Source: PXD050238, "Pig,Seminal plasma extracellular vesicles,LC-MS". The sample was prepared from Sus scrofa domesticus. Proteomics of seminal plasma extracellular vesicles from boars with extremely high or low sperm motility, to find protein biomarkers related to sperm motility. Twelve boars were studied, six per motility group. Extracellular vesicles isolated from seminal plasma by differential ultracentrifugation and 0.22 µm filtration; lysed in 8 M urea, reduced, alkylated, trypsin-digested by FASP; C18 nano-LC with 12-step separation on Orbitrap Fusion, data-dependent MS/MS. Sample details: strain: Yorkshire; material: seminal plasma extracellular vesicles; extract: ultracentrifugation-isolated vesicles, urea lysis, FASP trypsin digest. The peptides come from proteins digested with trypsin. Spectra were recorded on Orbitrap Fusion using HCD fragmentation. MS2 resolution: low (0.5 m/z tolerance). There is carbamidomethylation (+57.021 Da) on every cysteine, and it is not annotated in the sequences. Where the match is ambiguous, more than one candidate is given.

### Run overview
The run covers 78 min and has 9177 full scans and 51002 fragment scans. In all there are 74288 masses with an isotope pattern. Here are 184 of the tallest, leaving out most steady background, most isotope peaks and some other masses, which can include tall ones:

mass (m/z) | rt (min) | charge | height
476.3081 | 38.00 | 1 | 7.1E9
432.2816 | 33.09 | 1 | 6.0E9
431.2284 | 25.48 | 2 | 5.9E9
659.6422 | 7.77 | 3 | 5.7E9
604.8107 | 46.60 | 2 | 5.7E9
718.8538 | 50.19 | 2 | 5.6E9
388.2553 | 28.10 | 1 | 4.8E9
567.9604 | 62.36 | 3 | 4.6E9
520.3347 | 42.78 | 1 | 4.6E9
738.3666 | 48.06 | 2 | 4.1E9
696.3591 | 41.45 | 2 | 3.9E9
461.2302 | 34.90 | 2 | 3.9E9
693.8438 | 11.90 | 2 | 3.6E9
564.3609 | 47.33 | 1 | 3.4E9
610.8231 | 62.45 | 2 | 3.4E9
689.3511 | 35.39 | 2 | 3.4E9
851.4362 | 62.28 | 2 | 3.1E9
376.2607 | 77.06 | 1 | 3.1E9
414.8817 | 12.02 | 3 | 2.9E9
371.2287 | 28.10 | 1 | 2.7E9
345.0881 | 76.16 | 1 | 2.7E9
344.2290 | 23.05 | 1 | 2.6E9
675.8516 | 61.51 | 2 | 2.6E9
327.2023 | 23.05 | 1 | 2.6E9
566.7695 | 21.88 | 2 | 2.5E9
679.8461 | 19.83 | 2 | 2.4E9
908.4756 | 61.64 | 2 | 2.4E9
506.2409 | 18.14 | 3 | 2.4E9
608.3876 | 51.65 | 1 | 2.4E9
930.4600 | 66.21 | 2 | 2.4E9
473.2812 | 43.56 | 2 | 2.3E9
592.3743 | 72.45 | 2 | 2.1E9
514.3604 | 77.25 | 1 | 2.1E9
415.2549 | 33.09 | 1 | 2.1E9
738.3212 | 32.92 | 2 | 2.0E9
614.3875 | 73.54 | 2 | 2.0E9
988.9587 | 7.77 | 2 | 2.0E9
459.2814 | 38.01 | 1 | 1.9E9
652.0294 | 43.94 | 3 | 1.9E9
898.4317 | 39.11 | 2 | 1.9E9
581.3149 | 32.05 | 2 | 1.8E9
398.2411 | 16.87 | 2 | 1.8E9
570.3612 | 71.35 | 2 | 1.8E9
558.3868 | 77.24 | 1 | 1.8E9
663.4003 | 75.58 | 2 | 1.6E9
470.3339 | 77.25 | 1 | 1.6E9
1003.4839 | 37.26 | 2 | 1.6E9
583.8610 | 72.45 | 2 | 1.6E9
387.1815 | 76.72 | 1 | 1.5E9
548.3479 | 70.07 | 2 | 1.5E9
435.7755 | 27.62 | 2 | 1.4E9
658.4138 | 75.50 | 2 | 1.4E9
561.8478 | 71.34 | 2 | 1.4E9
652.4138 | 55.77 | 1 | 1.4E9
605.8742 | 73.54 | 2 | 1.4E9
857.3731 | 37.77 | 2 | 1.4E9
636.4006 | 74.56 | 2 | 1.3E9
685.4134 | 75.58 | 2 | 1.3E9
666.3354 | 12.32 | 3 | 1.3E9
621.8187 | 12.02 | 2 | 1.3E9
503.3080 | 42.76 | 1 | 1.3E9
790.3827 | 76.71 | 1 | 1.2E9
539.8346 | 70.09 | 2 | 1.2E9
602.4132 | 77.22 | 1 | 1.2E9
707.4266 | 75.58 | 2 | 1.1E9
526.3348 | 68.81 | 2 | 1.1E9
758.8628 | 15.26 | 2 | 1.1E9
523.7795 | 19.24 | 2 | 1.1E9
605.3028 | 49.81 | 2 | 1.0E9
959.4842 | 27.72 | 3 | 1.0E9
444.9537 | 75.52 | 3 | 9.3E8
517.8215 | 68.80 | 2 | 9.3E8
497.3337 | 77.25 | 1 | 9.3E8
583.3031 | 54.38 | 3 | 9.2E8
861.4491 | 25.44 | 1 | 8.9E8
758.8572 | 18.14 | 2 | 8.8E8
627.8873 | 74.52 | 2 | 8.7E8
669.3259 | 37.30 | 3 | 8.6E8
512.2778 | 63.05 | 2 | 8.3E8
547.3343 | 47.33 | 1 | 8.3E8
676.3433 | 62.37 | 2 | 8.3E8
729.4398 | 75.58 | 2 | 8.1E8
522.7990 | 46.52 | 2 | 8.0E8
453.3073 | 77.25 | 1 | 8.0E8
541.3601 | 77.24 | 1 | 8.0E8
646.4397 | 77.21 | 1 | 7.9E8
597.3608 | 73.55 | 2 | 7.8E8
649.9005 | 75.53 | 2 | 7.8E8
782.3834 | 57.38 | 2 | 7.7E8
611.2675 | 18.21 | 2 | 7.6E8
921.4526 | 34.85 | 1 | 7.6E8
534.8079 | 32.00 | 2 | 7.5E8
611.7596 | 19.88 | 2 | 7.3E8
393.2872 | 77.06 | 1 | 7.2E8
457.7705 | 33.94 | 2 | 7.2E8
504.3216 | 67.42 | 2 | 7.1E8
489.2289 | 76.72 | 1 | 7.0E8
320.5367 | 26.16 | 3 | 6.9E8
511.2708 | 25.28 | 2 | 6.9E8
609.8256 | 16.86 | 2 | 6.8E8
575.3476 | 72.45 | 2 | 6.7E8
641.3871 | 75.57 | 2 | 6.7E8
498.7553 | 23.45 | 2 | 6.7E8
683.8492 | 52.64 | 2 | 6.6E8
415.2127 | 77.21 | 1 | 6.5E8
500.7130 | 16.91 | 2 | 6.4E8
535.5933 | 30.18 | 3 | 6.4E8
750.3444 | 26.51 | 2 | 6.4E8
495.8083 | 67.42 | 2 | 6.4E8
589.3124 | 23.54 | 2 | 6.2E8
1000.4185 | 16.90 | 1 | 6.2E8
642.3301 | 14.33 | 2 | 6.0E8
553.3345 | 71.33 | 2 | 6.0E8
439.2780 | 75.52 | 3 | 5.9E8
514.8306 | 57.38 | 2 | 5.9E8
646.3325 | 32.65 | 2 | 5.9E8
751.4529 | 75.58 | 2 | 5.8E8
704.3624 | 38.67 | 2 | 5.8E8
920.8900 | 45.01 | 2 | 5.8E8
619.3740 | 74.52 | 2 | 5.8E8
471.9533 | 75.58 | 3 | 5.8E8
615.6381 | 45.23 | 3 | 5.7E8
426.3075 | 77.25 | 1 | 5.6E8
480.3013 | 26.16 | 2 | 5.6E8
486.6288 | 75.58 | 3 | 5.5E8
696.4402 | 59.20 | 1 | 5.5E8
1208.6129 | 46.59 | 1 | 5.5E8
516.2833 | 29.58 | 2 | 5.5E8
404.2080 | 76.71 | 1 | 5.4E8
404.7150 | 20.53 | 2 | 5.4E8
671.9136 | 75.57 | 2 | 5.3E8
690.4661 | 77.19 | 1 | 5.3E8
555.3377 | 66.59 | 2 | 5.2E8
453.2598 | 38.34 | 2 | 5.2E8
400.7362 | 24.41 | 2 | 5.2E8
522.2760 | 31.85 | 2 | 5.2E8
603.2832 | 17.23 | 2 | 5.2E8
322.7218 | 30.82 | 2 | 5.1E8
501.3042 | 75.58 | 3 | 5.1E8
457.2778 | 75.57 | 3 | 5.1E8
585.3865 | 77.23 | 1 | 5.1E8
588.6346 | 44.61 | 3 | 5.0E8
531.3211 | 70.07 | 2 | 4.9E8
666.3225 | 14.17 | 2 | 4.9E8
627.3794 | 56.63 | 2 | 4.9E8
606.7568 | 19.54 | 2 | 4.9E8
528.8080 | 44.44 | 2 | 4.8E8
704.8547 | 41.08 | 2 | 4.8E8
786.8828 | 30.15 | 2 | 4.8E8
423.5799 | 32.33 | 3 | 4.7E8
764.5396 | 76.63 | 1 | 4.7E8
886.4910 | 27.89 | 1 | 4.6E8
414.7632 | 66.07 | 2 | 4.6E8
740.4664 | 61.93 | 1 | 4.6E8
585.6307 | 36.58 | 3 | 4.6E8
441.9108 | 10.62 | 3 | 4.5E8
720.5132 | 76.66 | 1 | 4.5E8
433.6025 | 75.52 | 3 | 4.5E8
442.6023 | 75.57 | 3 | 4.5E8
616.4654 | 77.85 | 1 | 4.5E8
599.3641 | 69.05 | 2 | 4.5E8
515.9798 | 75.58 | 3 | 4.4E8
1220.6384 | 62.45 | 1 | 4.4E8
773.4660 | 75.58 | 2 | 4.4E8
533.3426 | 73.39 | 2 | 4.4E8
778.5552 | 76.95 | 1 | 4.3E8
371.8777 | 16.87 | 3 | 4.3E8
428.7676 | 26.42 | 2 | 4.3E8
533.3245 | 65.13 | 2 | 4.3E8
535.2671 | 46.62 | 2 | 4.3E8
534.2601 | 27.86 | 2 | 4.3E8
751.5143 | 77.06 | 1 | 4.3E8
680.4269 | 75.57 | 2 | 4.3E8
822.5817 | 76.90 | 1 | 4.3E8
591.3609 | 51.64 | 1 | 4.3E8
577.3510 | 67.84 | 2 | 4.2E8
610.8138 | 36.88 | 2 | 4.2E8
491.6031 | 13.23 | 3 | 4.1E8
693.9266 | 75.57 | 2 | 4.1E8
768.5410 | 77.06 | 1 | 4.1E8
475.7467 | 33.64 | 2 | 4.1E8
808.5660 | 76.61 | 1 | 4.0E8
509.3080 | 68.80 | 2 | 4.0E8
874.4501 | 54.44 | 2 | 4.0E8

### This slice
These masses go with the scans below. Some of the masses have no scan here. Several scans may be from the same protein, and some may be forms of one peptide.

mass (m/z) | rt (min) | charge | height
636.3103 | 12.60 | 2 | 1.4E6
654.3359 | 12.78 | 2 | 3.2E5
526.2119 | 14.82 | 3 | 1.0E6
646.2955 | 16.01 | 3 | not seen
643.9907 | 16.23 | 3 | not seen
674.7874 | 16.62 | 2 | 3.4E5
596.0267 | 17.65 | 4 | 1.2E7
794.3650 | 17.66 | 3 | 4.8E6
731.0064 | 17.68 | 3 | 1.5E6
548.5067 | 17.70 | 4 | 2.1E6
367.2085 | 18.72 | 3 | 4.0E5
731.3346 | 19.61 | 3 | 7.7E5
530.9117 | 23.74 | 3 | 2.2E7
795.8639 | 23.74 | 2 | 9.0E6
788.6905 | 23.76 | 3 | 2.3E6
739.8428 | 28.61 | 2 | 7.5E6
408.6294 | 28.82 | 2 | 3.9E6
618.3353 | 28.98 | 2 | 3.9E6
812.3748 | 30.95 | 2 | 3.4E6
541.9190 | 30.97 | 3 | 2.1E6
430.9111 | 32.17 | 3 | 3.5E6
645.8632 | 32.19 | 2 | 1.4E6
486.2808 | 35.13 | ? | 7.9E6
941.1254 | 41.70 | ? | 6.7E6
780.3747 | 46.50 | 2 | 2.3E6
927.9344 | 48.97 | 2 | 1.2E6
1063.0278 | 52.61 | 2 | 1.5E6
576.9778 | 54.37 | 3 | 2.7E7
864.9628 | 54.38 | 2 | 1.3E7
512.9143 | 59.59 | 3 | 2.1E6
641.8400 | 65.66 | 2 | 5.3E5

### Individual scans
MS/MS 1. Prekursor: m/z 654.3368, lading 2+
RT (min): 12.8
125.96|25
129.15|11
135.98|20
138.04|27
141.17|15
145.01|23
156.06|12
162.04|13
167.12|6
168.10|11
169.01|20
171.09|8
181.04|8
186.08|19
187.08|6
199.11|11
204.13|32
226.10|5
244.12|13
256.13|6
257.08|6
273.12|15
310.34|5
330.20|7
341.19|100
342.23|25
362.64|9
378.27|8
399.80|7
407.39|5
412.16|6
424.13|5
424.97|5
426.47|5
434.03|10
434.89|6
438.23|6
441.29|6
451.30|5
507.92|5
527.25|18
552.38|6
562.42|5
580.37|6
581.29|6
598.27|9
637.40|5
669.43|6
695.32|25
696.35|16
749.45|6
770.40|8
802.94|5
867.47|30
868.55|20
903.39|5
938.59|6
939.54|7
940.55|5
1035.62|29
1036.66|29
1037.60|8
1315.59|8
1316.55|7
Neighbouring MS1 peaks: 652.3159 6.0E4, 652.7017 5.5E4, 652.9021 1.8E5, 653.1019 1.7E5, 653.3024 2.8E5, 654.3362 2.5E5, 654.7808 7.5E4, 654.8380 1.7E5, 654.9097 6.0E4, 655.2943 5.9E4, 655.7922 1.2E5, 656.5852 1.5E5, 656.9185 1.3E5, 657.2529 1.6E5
Annotated peaks: 244.12 -> y2, 341.19 -> y3, 527.25 -> y5, 598.27 -> y6, 669.43 -> y7, 770.40 -> y8, 867.47 -> y9, 938.59 -> y10, 1035.62 -> y11, 145.01 -> b2, 273.12 -> b3, 441.29 -> b5, 129.15 -> y1-18, 226.10 -> y2-18, 438.23 -> y4-18, 580.37 -> y6-18, 581.29 -> y6-17, 256.13 -> b3-17, 424.13 -> b5-17, 868.55 -> y9 isotope
Leading candidate: SGQPAPTAAADPPK - 99%

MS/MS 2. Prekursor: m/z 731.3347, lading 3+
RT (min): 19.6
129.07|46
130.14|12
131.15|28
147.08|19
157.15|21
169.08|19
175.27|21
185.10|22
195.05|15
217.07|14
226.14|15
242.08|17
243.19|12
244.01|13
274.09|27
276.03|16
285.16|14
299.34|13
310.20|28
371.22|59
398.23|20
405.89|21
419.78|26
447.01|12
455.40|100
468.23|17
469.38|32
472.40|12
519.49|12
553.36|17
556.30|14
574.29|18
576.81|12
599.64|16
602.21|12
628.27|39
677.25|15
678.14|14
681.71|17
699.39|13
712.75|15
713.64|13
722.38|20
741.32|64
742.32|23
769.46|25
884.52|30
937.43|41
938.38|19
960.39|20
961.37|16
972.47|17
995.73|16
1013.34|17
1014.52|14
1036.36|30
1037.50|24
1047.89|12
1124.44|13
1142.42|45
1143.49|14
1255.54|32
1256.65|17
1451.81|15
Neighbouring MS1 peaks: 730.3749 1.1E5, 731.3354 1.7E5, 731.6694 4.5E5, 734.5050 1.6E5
Annotated peaks: 147.08 -> y1, 310.20 -> y2, 553.36 -> y4, 769.46 -> y6, 884.52 -> y7, 1013.34 -> y8, 1142.42 -> y9, 1255.54 -> y10, 628.27 -> y10(2+), 1451.81 -> y12, 602.21 -> y15(3+), 960.39 -> y16(2+), 274.09 -> b2, 741.32 -> b6, 419.78 -> b7(2+), 937.43 -> b8, 469.38 -> b8(2+), 712.75 -> b12(2+), 129.07 -> y1-18, 1124.44 -> y9-18, 371.22 -> b6(2+) or b3-18, 742.32 -> b6 isotope, 938.38 -> b8 isotope, 1014.52 -> y8 isotope, 1143.49 -> y9 isotope, 1256.65 -> y10 isotope
Leading candidate: LCN[+0.9840]THNPVIEEN[+0.9840]SEDKYK - 55% or LCNTHN[+0.9840]PVIEEN[+0.9840]SEDKYK - 40%

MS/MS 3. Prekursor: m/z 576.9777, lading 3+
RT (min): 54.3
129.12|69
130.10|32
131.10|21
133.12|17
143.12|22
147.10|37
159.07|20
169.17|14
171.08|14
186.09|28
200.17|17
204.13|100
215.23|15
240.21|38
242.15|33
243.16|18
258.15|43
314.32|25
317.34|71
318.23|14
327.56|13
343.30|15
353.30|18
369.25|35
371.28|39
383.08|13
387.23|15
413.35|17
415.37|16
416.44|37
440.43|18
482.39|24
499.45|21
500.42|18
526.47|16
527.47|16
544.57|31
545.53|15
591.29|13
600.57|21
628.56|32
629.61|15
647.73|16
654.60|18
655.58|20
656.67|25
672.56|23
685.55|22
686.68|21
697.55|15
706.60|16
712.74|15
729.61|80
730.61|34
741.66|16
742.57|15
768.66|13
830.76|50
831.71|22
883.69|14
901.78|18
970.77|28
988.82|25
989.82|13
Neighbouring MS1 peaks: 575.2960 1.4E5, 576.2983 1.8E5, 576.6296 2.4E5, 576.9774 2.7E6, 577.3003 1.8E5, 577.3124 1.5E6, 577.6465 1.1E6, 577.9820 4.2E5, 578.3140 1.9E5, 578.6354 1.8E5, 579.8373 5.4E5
Annotated peaks: 147.10 -> y1, 204.13 -> y2, 317.34 -> y3, 416.44 -> y4, 544.57 -> y5, 672.56 -> y6, 729.61 -> y7, 830.76 -> y8, 901.78 -> y9, 988.82 -> y10, 129.12 -> b2, 242.15 -> b3, 371.28 -> b4, 499.45 -> b5, 628.56 -> b6, 741.66 -> b7, 526.47 -> y5-18, 654.60 -> y6-18, 655.58 -> y6-17, 353.30 -> b4-18, 482.39 -> b5-17, 545.53 -> y5 isotope, 629.61 -> b6 isotope, 730.61 -> y7 isotope, 831.71 -> y8 isotope, 989.82 -> y10 isotope
Leading candidate: AGLEQELSATGQQVLGK - 99%

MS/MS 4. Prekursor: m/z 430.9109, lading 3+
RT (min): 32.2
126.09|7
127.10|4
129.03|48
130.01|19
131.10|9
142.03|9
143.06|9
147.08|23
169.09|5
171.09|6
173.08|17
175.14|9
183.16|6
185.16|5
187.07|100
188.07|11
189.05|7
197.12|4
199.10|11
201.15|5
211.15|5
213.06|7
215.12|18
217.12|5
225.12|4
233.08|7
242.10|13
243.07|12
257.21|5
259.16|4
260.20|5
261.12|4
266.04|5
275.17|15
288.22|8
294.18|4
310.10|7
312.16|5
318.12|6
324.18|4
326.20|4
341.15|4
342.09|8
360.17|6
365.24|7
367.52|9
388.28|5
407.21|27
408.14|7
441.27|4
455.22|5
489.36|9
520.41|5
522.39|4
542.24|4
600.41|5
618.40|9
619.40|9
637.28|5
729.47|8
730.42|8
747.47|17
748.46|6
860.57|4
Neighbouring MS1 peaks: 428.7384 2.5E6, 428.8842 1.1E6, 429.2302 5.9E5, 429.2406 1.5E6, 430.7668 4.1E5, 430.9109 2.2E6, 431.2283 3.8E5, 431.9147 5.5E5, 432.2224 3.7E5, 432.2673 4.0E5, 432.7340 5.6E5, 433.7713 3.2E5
Annotated peaks: 147.08 -> y1, 275.17 -> y2, 388.28 -> y3, 489.36 -> y4, 618.40 -> y5, 747.47 -> y6, 860.57 -> y7, 215.12 -> b2, 129.03 -> y1-18, 257.21 -> y2-18, 600.41 -> y5-18, 197.12 -> b2-18, 326.20 -> b3-18, 187.07 -> a2, 748.46 -> y6 isotope
Leading candidate: TIESLEETLKK - 99%

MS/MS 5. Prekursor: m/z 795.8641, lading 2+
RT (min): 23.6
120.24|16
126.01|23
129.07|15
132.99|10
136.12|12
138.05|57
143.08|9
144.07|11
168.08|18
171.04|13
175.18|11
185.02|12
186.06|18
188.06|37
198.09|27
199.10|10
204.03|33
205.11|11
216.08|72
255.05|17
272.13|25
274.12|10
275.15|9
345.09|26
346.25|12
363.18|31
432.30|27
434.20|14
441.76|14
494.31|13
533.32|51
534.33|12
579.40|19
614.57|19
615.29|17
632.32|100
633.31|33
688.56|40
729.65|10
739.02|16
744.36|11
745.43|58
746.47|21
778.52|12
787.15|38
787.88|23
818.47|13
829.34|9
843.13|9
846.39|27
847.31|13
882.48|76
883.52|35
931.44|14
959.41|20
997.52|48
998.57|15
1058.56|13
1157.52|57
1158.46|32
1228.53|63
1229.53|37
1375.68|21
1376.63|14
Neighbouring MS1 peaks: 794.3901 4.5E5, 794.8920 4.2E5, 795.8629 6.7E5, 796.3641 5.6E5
Annotated peaks: 175.18 -> y1, 272.13 -> y2, 432.30 -> y3, 533.32 -> y4, 632.32 -> y5, 745.43 -> y6, 882.48 -> y7, 441.76 -> y7(2+), 997.52 -> y8, 1157.52 -> y9, 579.40 -> y9(2+), 1228.53 -> y10, 1375.68 -> y11, 688.56 -> y11(2+), 739.02 -> y12(2+), 216.08 -> b2, 363.18 -> b3, 434.20 -> b4, 846.39 -> b7, 959.41 -> b8, 1058.56 -> b9, 198.09 -> b2-18, 345.09 -> b3-18, 829.34 -> b7-17, 188.06 -> a2, 931.44 -> a8, 787.15 -> parent-18(2+), 120.24 -> immonium F, 534.33 -> y4 isotope, 633.31 -> y5 isotope, 746.47 -> y6 isotope, 847.31 -> b7 isotope, 883.52 -> y7 isotope, 998.57 -> y8 isotope, 1158.46 -> y9 isotope, 1229.53 -> y10 isotope, 1376.63 -> y11 isotope
Leading candidate: NTFACDHIVTCPR - 99%

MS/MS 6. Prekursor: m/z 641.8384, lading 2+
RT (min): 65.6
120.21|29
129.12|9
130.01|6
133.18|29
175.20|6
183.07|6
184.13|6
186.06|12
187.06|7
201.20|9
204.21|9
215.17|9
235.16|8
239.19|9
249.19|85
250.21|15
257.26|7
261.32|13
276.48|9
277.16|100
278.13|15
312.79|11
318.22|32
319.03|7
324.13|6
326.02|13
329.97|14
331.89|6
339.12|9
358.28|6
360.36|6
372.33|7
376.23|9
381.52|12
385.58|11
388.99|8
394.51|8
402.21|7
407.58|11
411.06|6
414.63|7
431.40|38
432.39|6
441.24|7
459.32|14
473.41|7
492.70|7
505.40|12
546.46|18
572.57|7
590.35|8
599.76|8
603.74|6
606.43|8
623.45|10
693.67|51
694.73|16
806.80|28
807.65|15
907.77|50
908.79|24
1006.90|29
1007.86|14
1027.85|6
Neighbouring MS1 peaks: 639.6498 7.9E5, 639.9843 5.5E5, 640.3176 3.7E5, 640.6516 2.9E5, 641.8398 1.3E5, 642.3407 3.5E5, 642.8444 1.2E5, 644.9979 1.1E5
Annotated peaks: 204.21 -> y2, 261.32 -> y3, 318.22 -> y4, 431.40 -> y5, 546.46 -> y6, 693.67 -> y7, 806.80 -> y8, 907.77 -> y9, 1006.90 -> y10, 277.16 -> b2, 376.23 -> b3, 590.35 -> b5, 129.12 -> y1-18, 358.28 -> b3-18, 459.32 -> b4-18, 572.57 -> b5-18, 249.19 -> a2, 432.39 -> y5 isotope, 694.73 -> y7 isotope, 807.65 -> y8 isotope, 908.79 -> y9 isotope, 1007.86 -> y10 isotope
Leading candidate: FEVTIFDLGGGK - 99%

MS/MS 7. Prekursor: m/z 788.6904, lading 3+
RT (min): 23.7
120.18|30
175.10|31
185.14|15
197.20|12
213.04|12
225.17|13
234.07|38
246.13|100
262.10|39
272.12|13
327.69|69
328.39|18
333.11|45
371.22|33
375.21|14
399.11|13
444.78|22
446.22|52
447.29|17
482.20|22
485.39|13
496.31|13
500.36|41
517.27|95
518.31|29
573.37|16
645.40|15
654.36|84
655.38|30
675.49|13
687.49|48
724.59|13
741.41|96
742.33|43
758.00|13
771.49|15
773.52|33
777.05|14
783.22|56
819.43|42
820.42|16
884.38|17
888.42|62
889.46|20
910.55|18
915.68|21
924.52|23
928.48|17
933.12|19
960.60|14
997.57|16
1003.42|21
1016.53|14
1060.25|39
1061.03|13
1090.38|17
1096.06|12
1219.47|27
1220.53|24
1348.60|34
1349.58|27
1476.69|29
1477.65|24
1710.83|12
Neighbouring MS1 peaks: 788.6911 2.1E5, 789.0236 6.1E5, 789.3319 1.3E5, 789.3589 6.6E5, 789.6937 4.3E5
Annotated peaks: 175.10 -> y1, 246.13 -> y2, 375.21 -> y3, 446.22 -> y4, 517.27 -> y5, 654.36 -> y6, 327.69 -> y6(2+), 741.41 -> y7, 888.42 -> y8, 444.78 -> y8(2+), 1016.53 -> y9, 573.37 -> y10(2+), 773.52 -> y14(2+), 933.12 -> y16(2+), 213.04 -> b2, 399.11 -> b4, 500.36 -> b5, 819.43 -> b7, 1003.42 -> b9, 1090.38 -> b10, 1219.47 -> b11, 1348.60 -> b12, 1476.69 -> b13, 1710.83 -> b15, 1060.25 -> b19(2+), 482.20 -> b5-18, 185.14 -> a2, 371.22 -> y7(2+) or a4, 120.18 -> immonium F, 447.29 -> y4 isotope, 518.31 -> y5 isotope, 655.38 -> y6 isotope, 742.33 -> y7 isotope, 820.42 -> b7 isotope, 889.46 -> y8 isotope, 1220.53 -> b11 isotope, 1349.58 -> b12 isotope, 1477.65 -> b13 isotope
Leading candidate: [-17.0265]-QTEGTYRPSSEEQFSHAAEAR - 99%

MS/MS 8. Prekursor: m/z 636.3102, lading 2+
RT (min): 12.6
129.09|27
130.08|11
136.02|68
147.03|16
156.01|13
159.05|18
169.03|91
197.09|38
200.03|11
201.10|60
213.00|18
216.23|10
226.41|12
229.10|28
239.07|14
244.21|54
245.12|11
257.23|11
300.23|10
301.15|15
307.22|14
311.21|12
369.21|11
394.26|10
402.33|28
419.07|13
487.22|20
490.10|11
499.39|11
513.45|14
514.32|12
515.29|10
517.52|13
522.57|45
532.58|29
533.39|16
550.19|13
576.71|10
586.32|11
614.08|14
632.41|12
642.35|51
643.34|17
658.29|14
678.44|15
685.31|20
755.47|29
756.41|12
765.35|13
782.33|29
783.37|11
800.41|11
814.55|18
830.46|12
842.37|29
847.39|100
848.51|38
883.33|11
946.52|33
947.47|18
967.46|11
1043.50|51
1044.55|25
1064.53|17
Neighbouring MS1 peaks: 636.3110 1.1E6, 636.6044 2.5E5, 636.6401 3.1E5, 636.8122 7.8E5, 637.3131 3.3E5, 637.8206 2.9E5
Annotated peaks: 147.03 -> y1, 244.21 -> y2, 402.33 -> y4, 632.41 -> y6, 847.39 -> y8, 946.52 -> y9, 1043.50 -> y10, 522.57 -> y10(2+), 229.10 -> b2, 755.47 -> b7, 129.09 -> y1-18, 201.10 -> a2, 756.41 -> b7 isotope, 848.51 -> y8 isotope, 947.47 -> y9 isotope, 1044.55 -> y10 isotope
Leading candidate: VEPVNTDDSAPK - 99%

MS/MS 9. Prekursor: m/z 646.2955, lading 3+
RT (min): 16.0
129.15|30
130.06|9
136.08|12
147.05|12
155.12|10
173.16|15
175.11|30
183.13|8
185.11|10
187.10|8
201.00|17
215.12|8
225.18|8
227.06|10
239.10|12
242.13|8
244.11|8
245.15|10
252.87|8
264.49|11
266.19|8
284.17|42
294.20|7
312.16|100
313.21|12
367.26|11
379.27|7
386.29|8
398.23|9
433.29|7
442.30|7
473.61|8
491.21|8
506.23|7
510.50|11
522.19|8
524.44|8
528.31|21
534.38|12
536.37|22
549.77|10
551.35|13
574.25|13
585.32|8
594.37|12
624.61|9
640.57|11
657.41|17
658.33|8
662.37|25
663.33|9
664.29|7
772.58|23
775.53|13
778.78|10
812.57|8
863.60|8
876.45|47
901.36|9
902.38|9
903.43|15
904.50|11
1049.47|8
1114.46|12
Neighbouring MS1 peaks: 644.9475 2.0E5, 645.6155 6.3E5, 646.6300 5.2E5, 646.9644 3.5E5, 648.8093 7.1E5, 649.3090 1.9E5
Annotated peaks: 175.11 -> y1, 312.16 -> y2, 528.31 -> y4, 657.41 -> y5, 772.58 -> y6, 901.36 -> y7, 812.57 -> y13(2+), 201.00 -> b2, 294.20 -> y2-18, 183.13 -> b2-18, 534.38 -> b5-18, 662.37 -> b6-18, 775.53 -> b7-18, 173.16 -> a2, 524.44 -> a5, 658.33 -> y5 isotope
Leading candidate: EALTHQLENEDETDHR - 99%

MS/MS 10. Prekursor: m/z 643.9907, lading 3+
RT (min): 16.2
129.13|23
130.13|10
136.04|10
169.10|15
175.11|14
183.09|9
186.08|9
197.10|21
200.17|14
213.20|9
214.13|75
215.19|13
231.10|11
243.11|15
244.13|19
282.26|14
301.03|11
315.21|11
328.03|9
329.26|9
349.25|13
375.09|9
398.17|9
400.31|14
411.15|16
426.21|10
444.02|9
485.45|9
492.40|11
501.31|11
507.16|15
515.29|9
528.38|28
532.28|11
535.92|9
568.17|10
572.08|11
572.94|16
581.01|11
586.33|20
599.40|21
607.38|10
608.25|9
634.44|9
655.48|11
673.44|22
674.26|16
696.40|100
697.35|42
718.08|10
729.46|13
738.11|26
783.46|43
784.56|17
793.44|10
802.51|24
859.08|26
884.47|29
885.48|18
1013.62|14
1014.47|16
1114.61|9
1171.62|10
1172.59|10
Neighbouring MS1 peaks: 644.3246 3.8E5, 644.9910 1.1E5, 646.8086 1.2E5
Annotated peaks: 244.13 -> y2, 400.31 -> y3, 528.38 -> y5, 599.40 -> y6, 696.40 -> y7, 783.46 -> y8, 884.47 -> y9, 1013.62 -> y10, 1114.61 -> y11, 1171.62 -> y12, 586.33 -> y12(2+), 673.44 -> y14(2+), 738.11 -> y15(2+), 802.51 -> y16(2+), 859.08 -> y17(2+), 214.13 -> b2, 129.13 -> y1-18, 197.10 -> b2-17, 186.08 -> a2, 697.35 -> y7 isotope, 784.56 -> y8 isotope, 885.48 -> y9 isotope
Leading candidate: VNLEESSGTETSPAGARPK - 99%

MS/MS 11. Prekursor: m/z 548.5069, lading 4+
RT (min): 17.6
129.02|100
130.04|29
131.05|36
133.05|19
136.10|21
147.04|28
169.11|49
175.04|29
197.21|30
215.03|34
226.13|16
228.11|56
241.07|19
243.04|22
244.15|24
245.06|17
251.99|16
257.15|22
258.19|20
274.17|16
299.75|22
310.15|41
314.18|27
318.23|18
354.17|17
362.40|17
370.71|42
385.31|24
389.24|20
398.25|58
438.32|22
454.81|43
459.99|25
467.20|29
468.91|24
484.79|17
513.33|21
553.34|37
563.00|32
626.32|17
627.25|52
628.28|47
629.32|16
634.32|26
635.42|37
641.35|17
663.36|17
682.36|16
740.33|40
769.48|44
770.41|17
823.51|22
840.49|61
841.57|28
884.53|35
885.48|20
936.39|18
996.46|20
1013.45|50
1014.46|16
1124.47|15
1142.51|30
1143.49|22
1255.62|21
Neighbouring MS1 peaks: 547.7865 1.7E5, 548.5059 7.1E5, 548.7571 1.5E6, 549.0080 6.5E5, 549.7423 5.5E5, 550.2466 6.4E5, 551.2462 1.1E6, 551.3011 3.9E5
Annotated peaks: 147.04 -> y1, 310.15 -> y2, 438.32 -> y3, 553.34 -> y4, 682.36 -> y5, 769.48 -> y6, 385.31 -> y6(2+), 884.53 -> y7, 1013.45 -> y8, 1142.51 -> y9, 1255.62 -> y10, 484.79 -> y12(3+), 274.17 -> b2, 626.32 -> b5, 740.33 -> b6, 370.71 -> b6(2+), 936.39 -> b8, 468.91 -> b8(2+), 996.46 -> y8-17, 1124.47 -> y9-18, 136.10 -> immonium Y, 770.41 -> y6 isotope, 885.48 -> y7 isotope, 1014.46 -> y8 isotope, 1143.49 -> y9 isotope
Leading candidate: LCNTHNPVIEEN[+0.9840]SEDKYK - 98%

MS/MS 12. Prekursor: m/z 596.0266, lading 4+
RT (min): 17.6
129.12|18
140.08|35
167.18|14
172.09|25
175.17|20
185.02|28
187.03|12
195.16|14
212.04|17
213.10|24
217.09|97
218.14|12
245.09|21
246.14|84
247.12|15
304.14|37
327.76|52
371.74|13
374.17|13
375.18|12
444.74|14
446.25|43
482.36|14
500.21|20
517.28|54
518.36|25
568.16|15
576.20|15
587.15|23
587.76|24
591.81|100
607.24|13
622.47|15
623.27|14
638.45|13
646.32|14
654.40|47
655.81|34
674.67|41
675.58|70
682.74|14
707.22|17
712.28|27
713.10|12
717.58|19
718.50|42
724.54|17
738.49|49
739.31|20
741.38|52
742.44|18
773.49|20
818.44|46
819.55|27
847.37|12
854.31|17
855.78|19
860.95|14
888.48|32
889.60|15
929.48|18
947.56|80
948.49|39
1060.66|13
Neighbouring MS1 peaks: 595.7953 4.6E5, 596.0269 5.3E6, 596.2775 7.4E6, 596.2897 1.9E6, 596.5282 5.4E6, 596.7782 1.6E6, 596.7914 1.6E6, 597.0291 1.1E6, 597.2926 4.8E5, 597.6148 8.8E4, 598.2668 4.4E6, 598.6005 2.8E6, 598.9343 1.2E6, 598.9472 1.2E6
Against scan 7, the neutral mass is about 17.03 Da heavier. Shared peaks include that scan's y3, y4, y6, y6(2+), y7, y8, y8(2+) and y14(2+).
Annotated peaks: 175.17 -> y1, 246.14 -> y2, 375.18 -> y3, 446.25 -> y4, 654.40 -> y6, 327.76 -> y6(2+), 741.38 -> y7, 888.48 -> y8, 444.74 -> y8(2+), 773.49 -> y14(2+), 568.16 -> y15(3+), 646.32 -> b17(3+), 212.04 -> b2-18, 213.10 -> b2-17, 818.44 -> b7-18, 738.49 -> b13-18(2+), 500.21 -> b5-17 or y5-17, 517.28 -> y5 or b5, 622.47 -> y16(3+) or b16(3+), 591.81 -> parent-18(4+), 742.44 -> y7 isotope, 819.55 -> b7-18 isotope, 889.60 -> y8 isotope
Leading candidate: QTEGTYRPSSEEQFSHAAEAR - 99%

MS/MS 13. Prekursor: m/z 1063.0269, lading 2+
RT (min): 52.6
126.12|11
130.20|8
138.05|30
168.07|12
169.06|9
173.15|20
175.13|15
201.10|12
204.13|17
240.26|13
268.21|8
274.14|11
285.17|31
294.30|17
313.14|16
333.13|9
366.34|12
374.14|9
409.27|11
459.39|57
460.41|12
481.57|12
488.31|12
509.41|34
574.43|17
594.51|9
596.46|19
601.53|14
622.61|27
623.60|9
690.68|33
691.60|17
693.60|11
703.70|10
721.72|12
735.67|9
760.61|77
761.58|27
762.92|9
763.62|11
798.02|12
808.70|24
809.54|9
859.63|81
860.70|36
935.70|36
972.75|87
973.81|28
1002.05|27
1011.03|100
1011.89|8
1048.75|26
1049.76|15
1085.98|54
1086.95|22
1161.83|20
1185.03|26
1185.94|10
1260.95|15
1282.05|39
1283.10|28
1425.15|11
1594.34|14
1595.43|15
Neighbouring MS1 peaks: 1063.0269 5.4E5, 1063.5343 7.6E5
Annotated peaks: no ion series assigned
Leading candidate: none found

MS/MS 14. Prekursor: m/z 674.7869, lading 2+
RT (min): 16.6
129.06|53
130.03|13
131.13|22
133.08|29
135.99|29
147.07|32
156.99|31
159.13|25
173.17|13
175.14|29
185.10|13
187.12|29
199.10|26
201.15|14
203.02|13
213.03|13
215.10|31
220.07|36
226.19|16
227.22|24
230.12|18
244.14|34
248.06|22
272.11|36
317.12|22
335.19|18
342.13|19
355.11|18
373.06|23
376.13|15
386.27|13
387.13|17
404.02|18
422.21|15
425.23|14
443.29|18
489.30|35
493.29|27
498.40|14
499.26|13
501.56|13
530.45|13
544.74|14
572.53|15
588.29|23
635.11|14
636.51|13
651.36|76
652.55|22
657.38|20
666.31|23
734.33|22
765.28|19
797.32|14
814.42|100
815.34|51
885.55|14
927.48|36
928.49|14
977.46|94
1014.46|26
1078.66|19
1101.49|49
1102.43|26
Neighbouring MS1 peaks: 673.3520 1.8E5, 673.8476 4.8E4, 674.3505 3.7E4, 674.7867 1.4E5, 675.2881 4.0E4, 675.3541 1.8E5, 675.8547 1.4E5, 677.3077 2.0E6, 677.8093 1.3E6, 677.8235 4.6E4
Annotated peaks: 175.14 -> y1, 493.29 -> y4, 651.36 -> y6, 814.42 -> y7, 927.48 -> y8, 1014.46 -> y9, 1101.49 -> y10, 248.06 -> b2, 335.19 -> b3, 422.21 -> b4, 215.10 -> y2-17, 797.32 -> y7-17, 230.12 -> b2-18, 317.12 -> b3-18, 133.08 -> a1, 220.07 -> a2, 135.99 -> immonium Y, 652.55 -> y6 isotope, 815.34 -> y7 isotope, 928.49 -> y8 isotope, 1102.43 -> y10 isotope
Leading candidate: CSSSLYSATCGR - 99%

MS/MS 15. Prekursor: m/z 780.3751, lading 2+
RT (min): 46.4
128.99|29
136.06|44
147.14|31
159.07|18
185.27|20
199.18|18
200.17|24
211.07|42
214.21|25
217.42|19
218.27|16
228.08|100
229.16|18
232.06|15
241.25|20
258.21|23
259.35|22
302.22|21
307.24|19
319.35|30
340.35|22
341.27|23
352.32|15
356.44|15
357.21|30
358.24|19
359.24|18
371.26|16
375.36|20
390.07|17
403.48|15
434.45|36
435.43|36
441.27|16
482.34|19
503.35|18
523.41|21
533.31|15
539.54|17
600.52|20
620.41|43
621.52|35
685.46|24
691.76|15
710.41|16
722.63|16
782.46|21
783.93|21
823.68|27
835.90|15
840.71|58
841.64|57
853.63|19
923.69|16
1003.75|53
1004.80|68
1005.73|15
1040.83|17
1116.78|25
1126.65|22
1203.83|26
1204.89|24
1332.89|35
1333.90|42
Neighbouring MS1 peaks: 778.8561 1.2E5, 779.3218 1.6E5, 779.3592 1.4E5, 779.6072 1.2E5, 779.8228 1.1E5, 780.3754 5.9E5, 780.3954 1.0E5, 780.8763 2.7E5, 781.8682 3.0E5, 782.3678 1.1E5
Annotated peaks: 147.14 -> y1, 319.35 -> y3, 434.45 -> y4, 620.41 -> y5, 840.71 -> y7, 1003.75 -> y8, 1116.78 -> y9, 1203.83 -> y10, 1332.89 -> y11, 228.08 -> b2, 357.21 -> b3, 1126.65 -> b9, 340.35 -> b3-17, 539.54 -> b5-18, 923.69 -> b8-17, 200.17 -> a2 or y2-18, 136.06 -> immonium Y, 159.07 -> immonium W, 1204.89 -> y10 isotope
Leading candidate: VQESLYGYWDTAK - 99%

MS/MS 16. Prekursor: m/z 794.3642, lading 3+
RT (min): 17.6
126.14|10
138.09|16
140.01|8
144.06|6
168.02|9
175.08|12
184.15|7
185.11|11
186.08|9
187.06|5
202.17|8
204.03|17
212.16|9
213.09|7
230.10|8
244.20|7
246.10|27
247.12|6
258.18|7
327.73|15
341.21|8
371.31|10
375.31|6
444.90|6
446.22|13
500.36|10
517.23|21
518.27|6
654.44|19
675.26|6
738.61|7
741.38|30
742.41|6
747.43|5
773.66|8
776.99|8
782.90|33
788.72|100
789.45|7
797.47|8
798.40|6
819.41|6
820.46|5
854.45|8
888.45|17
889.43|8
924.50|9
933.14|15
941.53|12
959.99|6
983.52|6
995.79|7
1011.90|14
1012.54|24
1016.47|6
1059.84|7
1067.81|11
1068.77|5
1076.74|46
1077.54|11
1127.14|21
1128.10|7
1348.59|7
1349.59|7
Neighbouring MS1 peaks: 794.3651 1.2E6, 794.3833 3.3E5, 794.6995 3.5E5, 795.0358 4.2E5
The same neutral mass as scan 12, at another charge and at about the same time. The peaks in common include scan 12's y2, y3, y4, y6, y6(2+), y7, y8 and y8(2+).
Annotated peaks: 175.08 -> y1, 246.10 -> y2, 375.31 -> y3, 446.22 -> y4, 654.44 -> y6, 327.73 -> y6(2+), 741.38 -> y7, 371.31 -> y7(2+), 888.45 -> y8, 444.90 -> y8(2+), 1016.47 -> y9, 983.52 -> y17(2+), 1011.90 -> y18(2+), 1076.74 -> y19(2+), 1127.14 -> y20(2+), 230.10 -> b2, 747.43 -> b13(2+), 212.16 -> b2-18, 341.21 -> b3-18, 819.41 -> b7-17, 1348.59 -> b12-17, 202.17 -> a2, 517.23 -> y5 or b5, 933.14 -> y16(2+) or b16(2+), 788.72 -> parent-18(3+), 742.41 -> y7 isotope, 889.43 -> y8 isotope, 1349.59 -> b12-17 isotope
Leading candidate: QTEGTYRPSSEEQFSHAAEAR - 99%

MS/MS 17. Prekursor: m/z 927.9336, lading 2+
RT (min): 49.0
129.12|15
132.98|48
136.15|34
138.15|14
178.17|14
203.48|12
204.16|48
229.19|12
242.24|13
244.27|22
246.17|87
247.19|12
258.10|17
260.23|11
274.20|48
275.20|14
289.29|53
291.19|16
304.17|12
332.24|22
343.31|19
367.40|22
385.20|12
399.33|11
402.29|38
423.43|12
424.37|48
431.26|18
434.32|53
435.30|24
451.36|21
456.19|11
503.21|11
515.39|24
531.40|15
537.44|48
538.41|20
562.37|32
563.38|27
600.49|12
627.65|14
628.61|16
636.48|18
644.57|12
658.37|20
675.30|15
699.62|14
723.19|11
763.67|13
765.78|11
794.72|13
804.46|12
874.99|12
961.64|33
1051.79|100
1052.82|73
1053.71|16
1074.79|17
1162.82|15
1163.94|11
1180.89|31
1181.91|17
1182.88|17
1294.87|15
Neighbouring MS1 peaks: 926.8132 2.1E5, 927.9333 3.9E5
Annotated peaks: 204.16 -> y2, 367.40 -> y3, 424.37 -> y4, 537.44 -> y5, 636.48 -> y6, 794.72 -> y8, 1051.79 -> y10, 1180.89 -> y11, 274.20 -> b2, 434.32 -> b3, 562.37 -> b4, 675.30 -> b5, 804.46 -> b6, 658.37 -> b5-17, 132.98 -> a1, 246.17 -> a2, 136.15 -> immonium Y, 538.41 -> y5 isotope, 1052.82 -> y10 isotope, 1181.91 -> y11 isotope
Leading candidate: CLCQIEPCSAVLGYGK - 99%

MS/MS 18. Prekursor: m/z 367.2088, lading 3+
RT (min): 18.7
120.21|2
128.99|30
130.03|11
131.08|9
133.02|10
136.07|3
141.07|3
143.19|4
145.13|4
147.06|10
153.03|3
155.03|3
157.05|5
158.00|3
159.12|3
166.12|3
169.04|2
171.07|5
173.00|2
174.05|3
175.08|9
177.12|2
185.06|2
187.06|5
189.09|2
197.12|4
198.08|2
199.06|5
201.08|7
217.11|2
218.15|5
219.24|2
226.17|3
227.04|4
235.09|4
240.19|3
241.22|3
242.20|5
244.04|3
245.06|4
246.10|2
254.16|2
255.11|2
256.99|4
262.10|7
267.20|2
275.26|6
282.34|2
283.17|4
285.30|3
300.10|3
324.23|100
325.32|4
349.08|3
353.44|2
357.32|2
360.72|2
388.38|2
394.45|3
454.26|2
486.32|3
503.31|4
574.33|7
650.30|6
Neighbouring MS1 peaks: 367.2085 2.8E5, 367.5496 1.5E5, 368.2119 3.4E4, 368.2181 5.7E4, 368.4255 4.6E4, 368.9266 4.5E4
Annotated peaks: no ion series assigned
Leading candidate: no confident match

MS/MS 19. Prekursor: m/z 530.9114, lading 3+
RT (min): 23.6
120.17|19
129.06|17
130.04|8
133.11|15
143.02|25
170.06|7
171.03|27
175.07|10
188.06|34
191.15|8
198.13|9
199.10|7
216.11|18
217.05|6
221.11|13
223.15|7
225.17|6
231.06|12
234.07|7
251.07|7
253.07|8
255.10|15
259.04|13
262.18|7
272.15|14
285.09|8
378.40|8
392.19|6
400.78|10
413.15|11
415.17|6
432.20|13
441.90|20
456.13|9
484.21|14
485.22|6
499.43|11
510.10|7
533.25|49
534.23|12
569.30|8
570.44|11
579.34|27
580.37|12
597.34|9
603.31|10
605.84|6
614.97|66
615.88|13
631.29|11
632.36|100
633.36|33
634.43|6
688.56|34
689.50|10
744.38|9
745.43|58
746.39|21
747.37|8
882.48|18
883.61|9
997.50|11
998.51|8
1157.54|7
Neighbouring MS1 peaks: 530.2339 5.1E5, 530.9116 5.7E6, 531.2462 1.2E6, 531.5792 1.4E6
Same neutral mass as scan 5, in a different charge state and at about the same time. The peaks in common include scan 5's y5, y6, y7, y7(2+), y8, y9, y9(2+) and y11(2+).
Annotated peaks: 175.07 -> y1, 272.15 -> y2, 432.20 -> y3, 533.25 -> y4, 632.36 -> y5, 745.43 -> y6, 882.48 -> y7, 441.90 -> y7(2+), 997.50 -> y8, 499.43 -> y8(2+), 1157.54 -> y9, 579.34 -> y9(2+), 614.97 -> y10(2+), 688.56 -> y11(2+), 216.11 -> b2, 570.44 -> y9-18(2+), 605.84 -> y10-18(2+), 198.13 -> b2-18, 188.06 -> a2, 120.17 -> immonium F, 534.23 -> y4 isotope, 633.36 -> y5 isotope, 746.39 -> y6 isotope, 883.61 -> y7 isotope, 998.51 -> y8 isotope
Leading candidate: NTFACDHIVTCPR - 99%

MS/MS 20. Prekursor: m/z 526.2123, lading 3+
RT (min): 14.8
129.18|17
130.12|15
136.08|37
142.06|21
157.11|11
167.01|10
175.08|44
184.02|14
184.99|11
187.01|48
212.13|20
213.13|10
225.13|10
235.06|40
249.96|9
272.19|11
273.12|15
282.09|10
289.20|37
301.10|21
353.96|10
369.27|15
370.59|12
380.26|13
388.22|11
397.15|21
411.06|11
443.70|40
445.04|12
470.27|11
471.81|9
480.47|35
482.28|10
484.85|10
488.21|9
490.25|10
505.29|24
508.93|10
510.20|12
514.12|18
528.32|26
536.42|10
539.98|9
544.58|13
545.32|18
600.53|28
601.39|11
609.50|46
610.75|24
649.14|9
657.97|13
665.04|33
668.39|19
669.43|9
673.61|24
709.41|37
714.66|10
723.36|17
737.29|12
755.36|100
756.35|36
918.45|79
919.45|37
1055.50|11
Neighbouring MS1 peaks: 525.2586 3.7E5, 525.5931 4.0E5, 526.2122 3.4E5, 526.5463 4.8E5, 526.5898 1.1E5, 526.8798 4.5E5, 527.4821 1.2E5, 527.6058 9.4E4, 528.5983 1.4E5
Annotated peaks: no ion series assigned
Leading candidate: unassigned

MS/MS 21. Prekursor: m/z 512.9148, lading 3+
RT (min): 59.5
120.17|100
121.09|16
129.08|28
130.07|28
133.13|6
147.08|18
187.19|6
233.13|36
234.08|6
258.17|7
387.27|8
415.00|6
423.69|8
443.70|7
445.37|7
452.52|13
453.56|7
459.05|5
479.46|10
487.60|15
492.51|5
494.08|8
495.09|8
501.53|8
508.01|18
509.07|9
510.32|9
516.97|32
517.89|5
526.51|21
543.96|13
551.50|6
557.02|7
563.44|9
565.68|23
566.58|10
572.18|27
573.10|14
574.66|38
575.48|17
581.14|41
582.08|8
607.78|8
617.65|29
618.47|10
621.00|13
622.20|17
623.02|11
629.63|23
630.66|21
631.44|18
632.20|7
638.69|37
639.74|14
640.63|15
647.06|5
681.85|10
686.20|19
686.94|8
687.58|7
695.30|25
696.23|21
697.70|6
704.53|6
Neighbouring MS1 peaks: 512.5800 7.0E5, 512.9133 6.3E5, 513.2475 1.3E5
Annotated peaks: 147.08 -> y1, 581.14 -> y5, 640.63 -> y10(2+), 704.53 -> y11(2+), 387.27 -> b3, 565.68 -> b9(2+), 622.20 -> b10(2+), 129.08 -> y1-18, 130.07 -> y1-17 or b2(2+), 582.08 -> y5 isotope
Leading candidate: EKEKDYYSSLM[+15.9949]K - 99%

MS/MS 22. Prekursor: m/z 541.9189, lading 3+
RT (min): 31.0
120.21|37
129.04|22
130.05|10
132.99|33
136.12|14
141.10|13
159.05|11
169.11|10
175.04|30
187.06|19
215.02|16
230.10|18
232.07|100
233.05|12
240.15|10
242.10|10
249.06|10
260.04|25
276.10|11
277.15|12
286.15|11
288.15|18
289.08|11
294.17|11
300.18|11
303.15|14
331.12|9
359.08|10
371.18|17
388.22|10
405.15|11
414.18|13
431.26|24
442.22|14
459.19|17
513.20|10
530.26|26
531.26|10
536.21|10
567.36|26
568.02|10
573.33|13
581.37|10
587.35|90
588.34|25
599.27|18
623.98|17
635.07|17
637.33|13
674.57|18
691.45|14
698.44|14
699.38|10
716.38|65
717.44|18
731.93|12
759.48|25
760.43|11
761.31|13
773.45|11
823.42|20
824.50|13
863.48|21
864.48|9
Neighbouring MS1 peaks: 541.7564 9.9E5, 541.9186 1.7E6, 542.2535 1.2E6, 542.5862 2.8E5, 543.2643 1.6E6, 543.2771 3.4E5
Annotated peaks: 175.04 -> y1, 303.15 -> y2, 431.26 -> y3, 587.35 -> y5, 716.38 -> y6, 863.48 -> y7, 388.22 -> b3, 459.19 -> b4, 761.31 -> b7, 286.15 -> y2-17, 371.18 -> b3-17, 442.22 -> b4-17, 513.20 -> b5-17 or y4-17, 530.26 -> b5 or y4, 536.21 -> parent-18(3+), 120.21 -> immonium F, 588.34 -> y5 isotope, 717.44 -> y6 isotope, 864.48 -> y7 isotope
Leading candidate: QCVAACAFEGVQQR - 99%

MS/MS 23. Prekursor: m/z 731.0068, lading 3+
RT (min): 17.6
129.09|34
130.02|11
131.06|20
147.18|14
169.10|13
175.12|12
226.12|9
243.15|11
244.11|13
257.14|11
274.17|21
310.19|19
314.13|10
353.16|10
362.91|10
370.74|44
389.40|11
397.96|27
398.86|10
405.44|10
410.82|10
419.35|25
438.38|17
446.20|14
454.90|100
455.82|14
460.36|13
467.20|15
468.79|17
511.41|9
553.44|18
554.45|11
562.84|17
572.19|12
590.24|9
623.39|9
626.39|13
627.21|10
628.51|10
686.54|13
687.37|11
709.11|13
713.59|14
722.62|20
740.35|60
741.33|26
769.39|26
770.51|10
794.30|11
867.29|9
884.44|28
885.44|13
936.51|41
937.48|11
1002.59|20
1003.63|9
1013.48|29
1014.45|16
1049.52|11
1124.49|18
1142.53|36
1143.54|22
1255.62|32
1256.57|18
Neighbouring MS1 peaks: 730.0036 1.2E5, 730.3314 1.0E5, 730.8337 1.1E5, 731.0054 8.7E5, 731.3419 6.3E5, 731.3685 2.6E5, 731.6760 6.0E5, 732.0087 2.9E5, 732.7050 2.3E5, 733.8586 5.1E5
The same neutral mass as scan 11, at another charge and at about the same time. Recurring here: scan 11's y2, y3, y4, y6, y7, y8, y9 and y10.
Annotated peaks: 147.18 -> y1, 310.19 -> y2, 438.38 -> y3, 553.44 -> y4, 769.39 -> y6, 884.44 -> y7, 1013.48 -> y8, 1142.53 -> y9, 1255.62 -> y10, 628.51 -> y10(2+), 274.17 -> b2, 626.39 -> b5, 740.35 -> b6, 370.74 -> b6(2+), 936.51 -> b8, 468.79 -> b8(2+), 1049.52 -> b9, 129.09 -> y1-18, 1124.49 -> y9-18, 419.35 -> b7(2+) or y10(3+), 741.33 -> b6 isotope, 770.51 -> y6 isotope, 885.44 -> y7 isotope, 937.48 -> b8 isotope, 1014.45 -> y8 isotope, 1143.54 -> y9 isotope, 1256.57 -> y10 isotope
Leading candidate: LCNTHNPVIEEN[+0.9840]SEDKYK - 95%

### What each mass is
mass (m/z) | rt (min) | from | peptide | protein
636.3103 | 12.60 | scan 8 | VEPVNTDDSAPK | ARL13B
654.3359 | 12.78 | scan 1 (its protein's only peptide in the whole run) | SGQPAPTAAADPPK | VPS37D (rests on one peptide)
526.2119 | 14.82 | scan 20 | not assigned | -
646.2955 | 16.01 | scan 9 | EALTHQLENEDETDHR | ARL13B
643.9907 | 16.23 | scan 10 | VNLEESSGTETSPAGARPK | SCFD1
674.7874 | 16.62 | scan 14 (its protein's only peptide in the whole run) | CSSSLYSATCGR | Solute carrier organic anion transporter family member (A0A8D1SFC5) (rests on one peptide)
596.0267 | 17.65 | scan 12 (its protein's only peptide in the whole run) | QTEGTYRPSSEEQFSHAAEAR | CRB3 (rests on one peptide)
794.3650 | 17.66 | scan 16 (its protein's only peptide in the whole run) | QTEGTYRPSSEEQFSHAAEAR | CRB3 (rests on one peptide)
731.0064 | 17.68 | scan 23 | LCNTHNPVIEEN[+0.9840]SEDKYK | LY6K
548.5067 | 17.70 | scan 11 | LCNTHNPVIEEN[+0.9840]SEDKYK | LY6K
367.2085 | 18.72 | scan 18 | not assigned | -
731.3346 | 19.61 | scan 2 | LCN[+0.9840]THNPVIEEN[+0.9840]SEDKYK (site uncertain) | LY6K
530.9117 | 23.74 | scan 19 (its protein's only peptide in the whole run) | NTFACDHIVTCPR | UPAR/Ly6 domain-containing protein (A0A8D2C2K2) (rests on one peptide)
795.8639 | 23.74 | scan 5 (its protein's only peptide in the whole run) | NTFACDHIVTCPR | UPAR/Ly6 domain-containing protein (A0A8D2C2K2) (rests on one peptide)
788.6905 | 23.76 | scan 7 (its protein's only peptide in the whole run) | [-17.0265]-QTEGTYRPSSEEQFSHAAEAR | CRB3 (rests on one peptide)
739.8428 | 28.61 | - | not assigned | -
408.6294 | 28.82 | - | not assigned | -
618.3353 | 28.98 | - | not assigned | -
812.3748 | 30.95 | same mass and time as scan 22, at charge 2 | QCVAACAFEGVQQR | LY6K
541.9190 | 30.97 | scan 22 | QCVAACAFEGVQQR | LY6K
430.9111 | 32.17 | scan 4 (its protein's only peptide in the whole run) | TIESLEETLKK | PTGR1 (rests on one peptide)
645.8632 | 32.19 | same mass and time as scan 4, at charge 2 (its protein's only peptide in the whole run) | TIESLEETLKK | PTGR1 (rests on one peptide)
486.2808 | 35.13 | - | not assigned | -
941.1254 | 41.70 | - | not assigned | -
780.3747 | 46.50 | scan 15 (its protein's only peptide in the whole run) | VQESLYGYWDTAK | APOC2 (rests on one peptide)
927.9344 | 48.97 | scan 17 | CLCQIEPCSAVLGYGK | ARL13B
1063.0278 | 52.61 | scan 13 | not assigned | -
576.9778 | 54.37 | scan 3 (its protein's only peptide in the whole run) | AGLEQELSATGQQVLGK | Small integral membrane protein 22 (A0A8D1M3Y9) (rests on one peptide)
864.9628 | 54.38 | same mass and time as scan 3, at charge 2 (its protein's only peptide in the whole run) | AGLEQELSATGQQVLGK | Small integral membrane protein 22 (A0A8D1M3Y9) (rests on one peptide)
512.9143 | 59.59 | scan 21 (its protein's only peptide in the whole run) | EKEKDYYSSLM[+15.9949]K | Dynein axonemal heavy chain 3 (A0A8D0ZQ84) (rests on one peptide)
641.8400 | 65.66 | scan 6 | FEVTIFDLGGGK | ARL13B

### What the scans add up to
- Scans 2, 11, 22 and 23: 2 peptides of Lymphocyte antigen 6 family member K (LY6K, A0A4X1UTL0). These scans cover residues 73-86 and 109-126 of its 157 residues.
- Scans 6, 8, 9 and 17: 4 peptides of ARF like GTPase 13B (ARL13B, A0A8D1S4W0). These scans cover residues 65-76, 158-173, 324-339 and 361-372 of its 469 residues.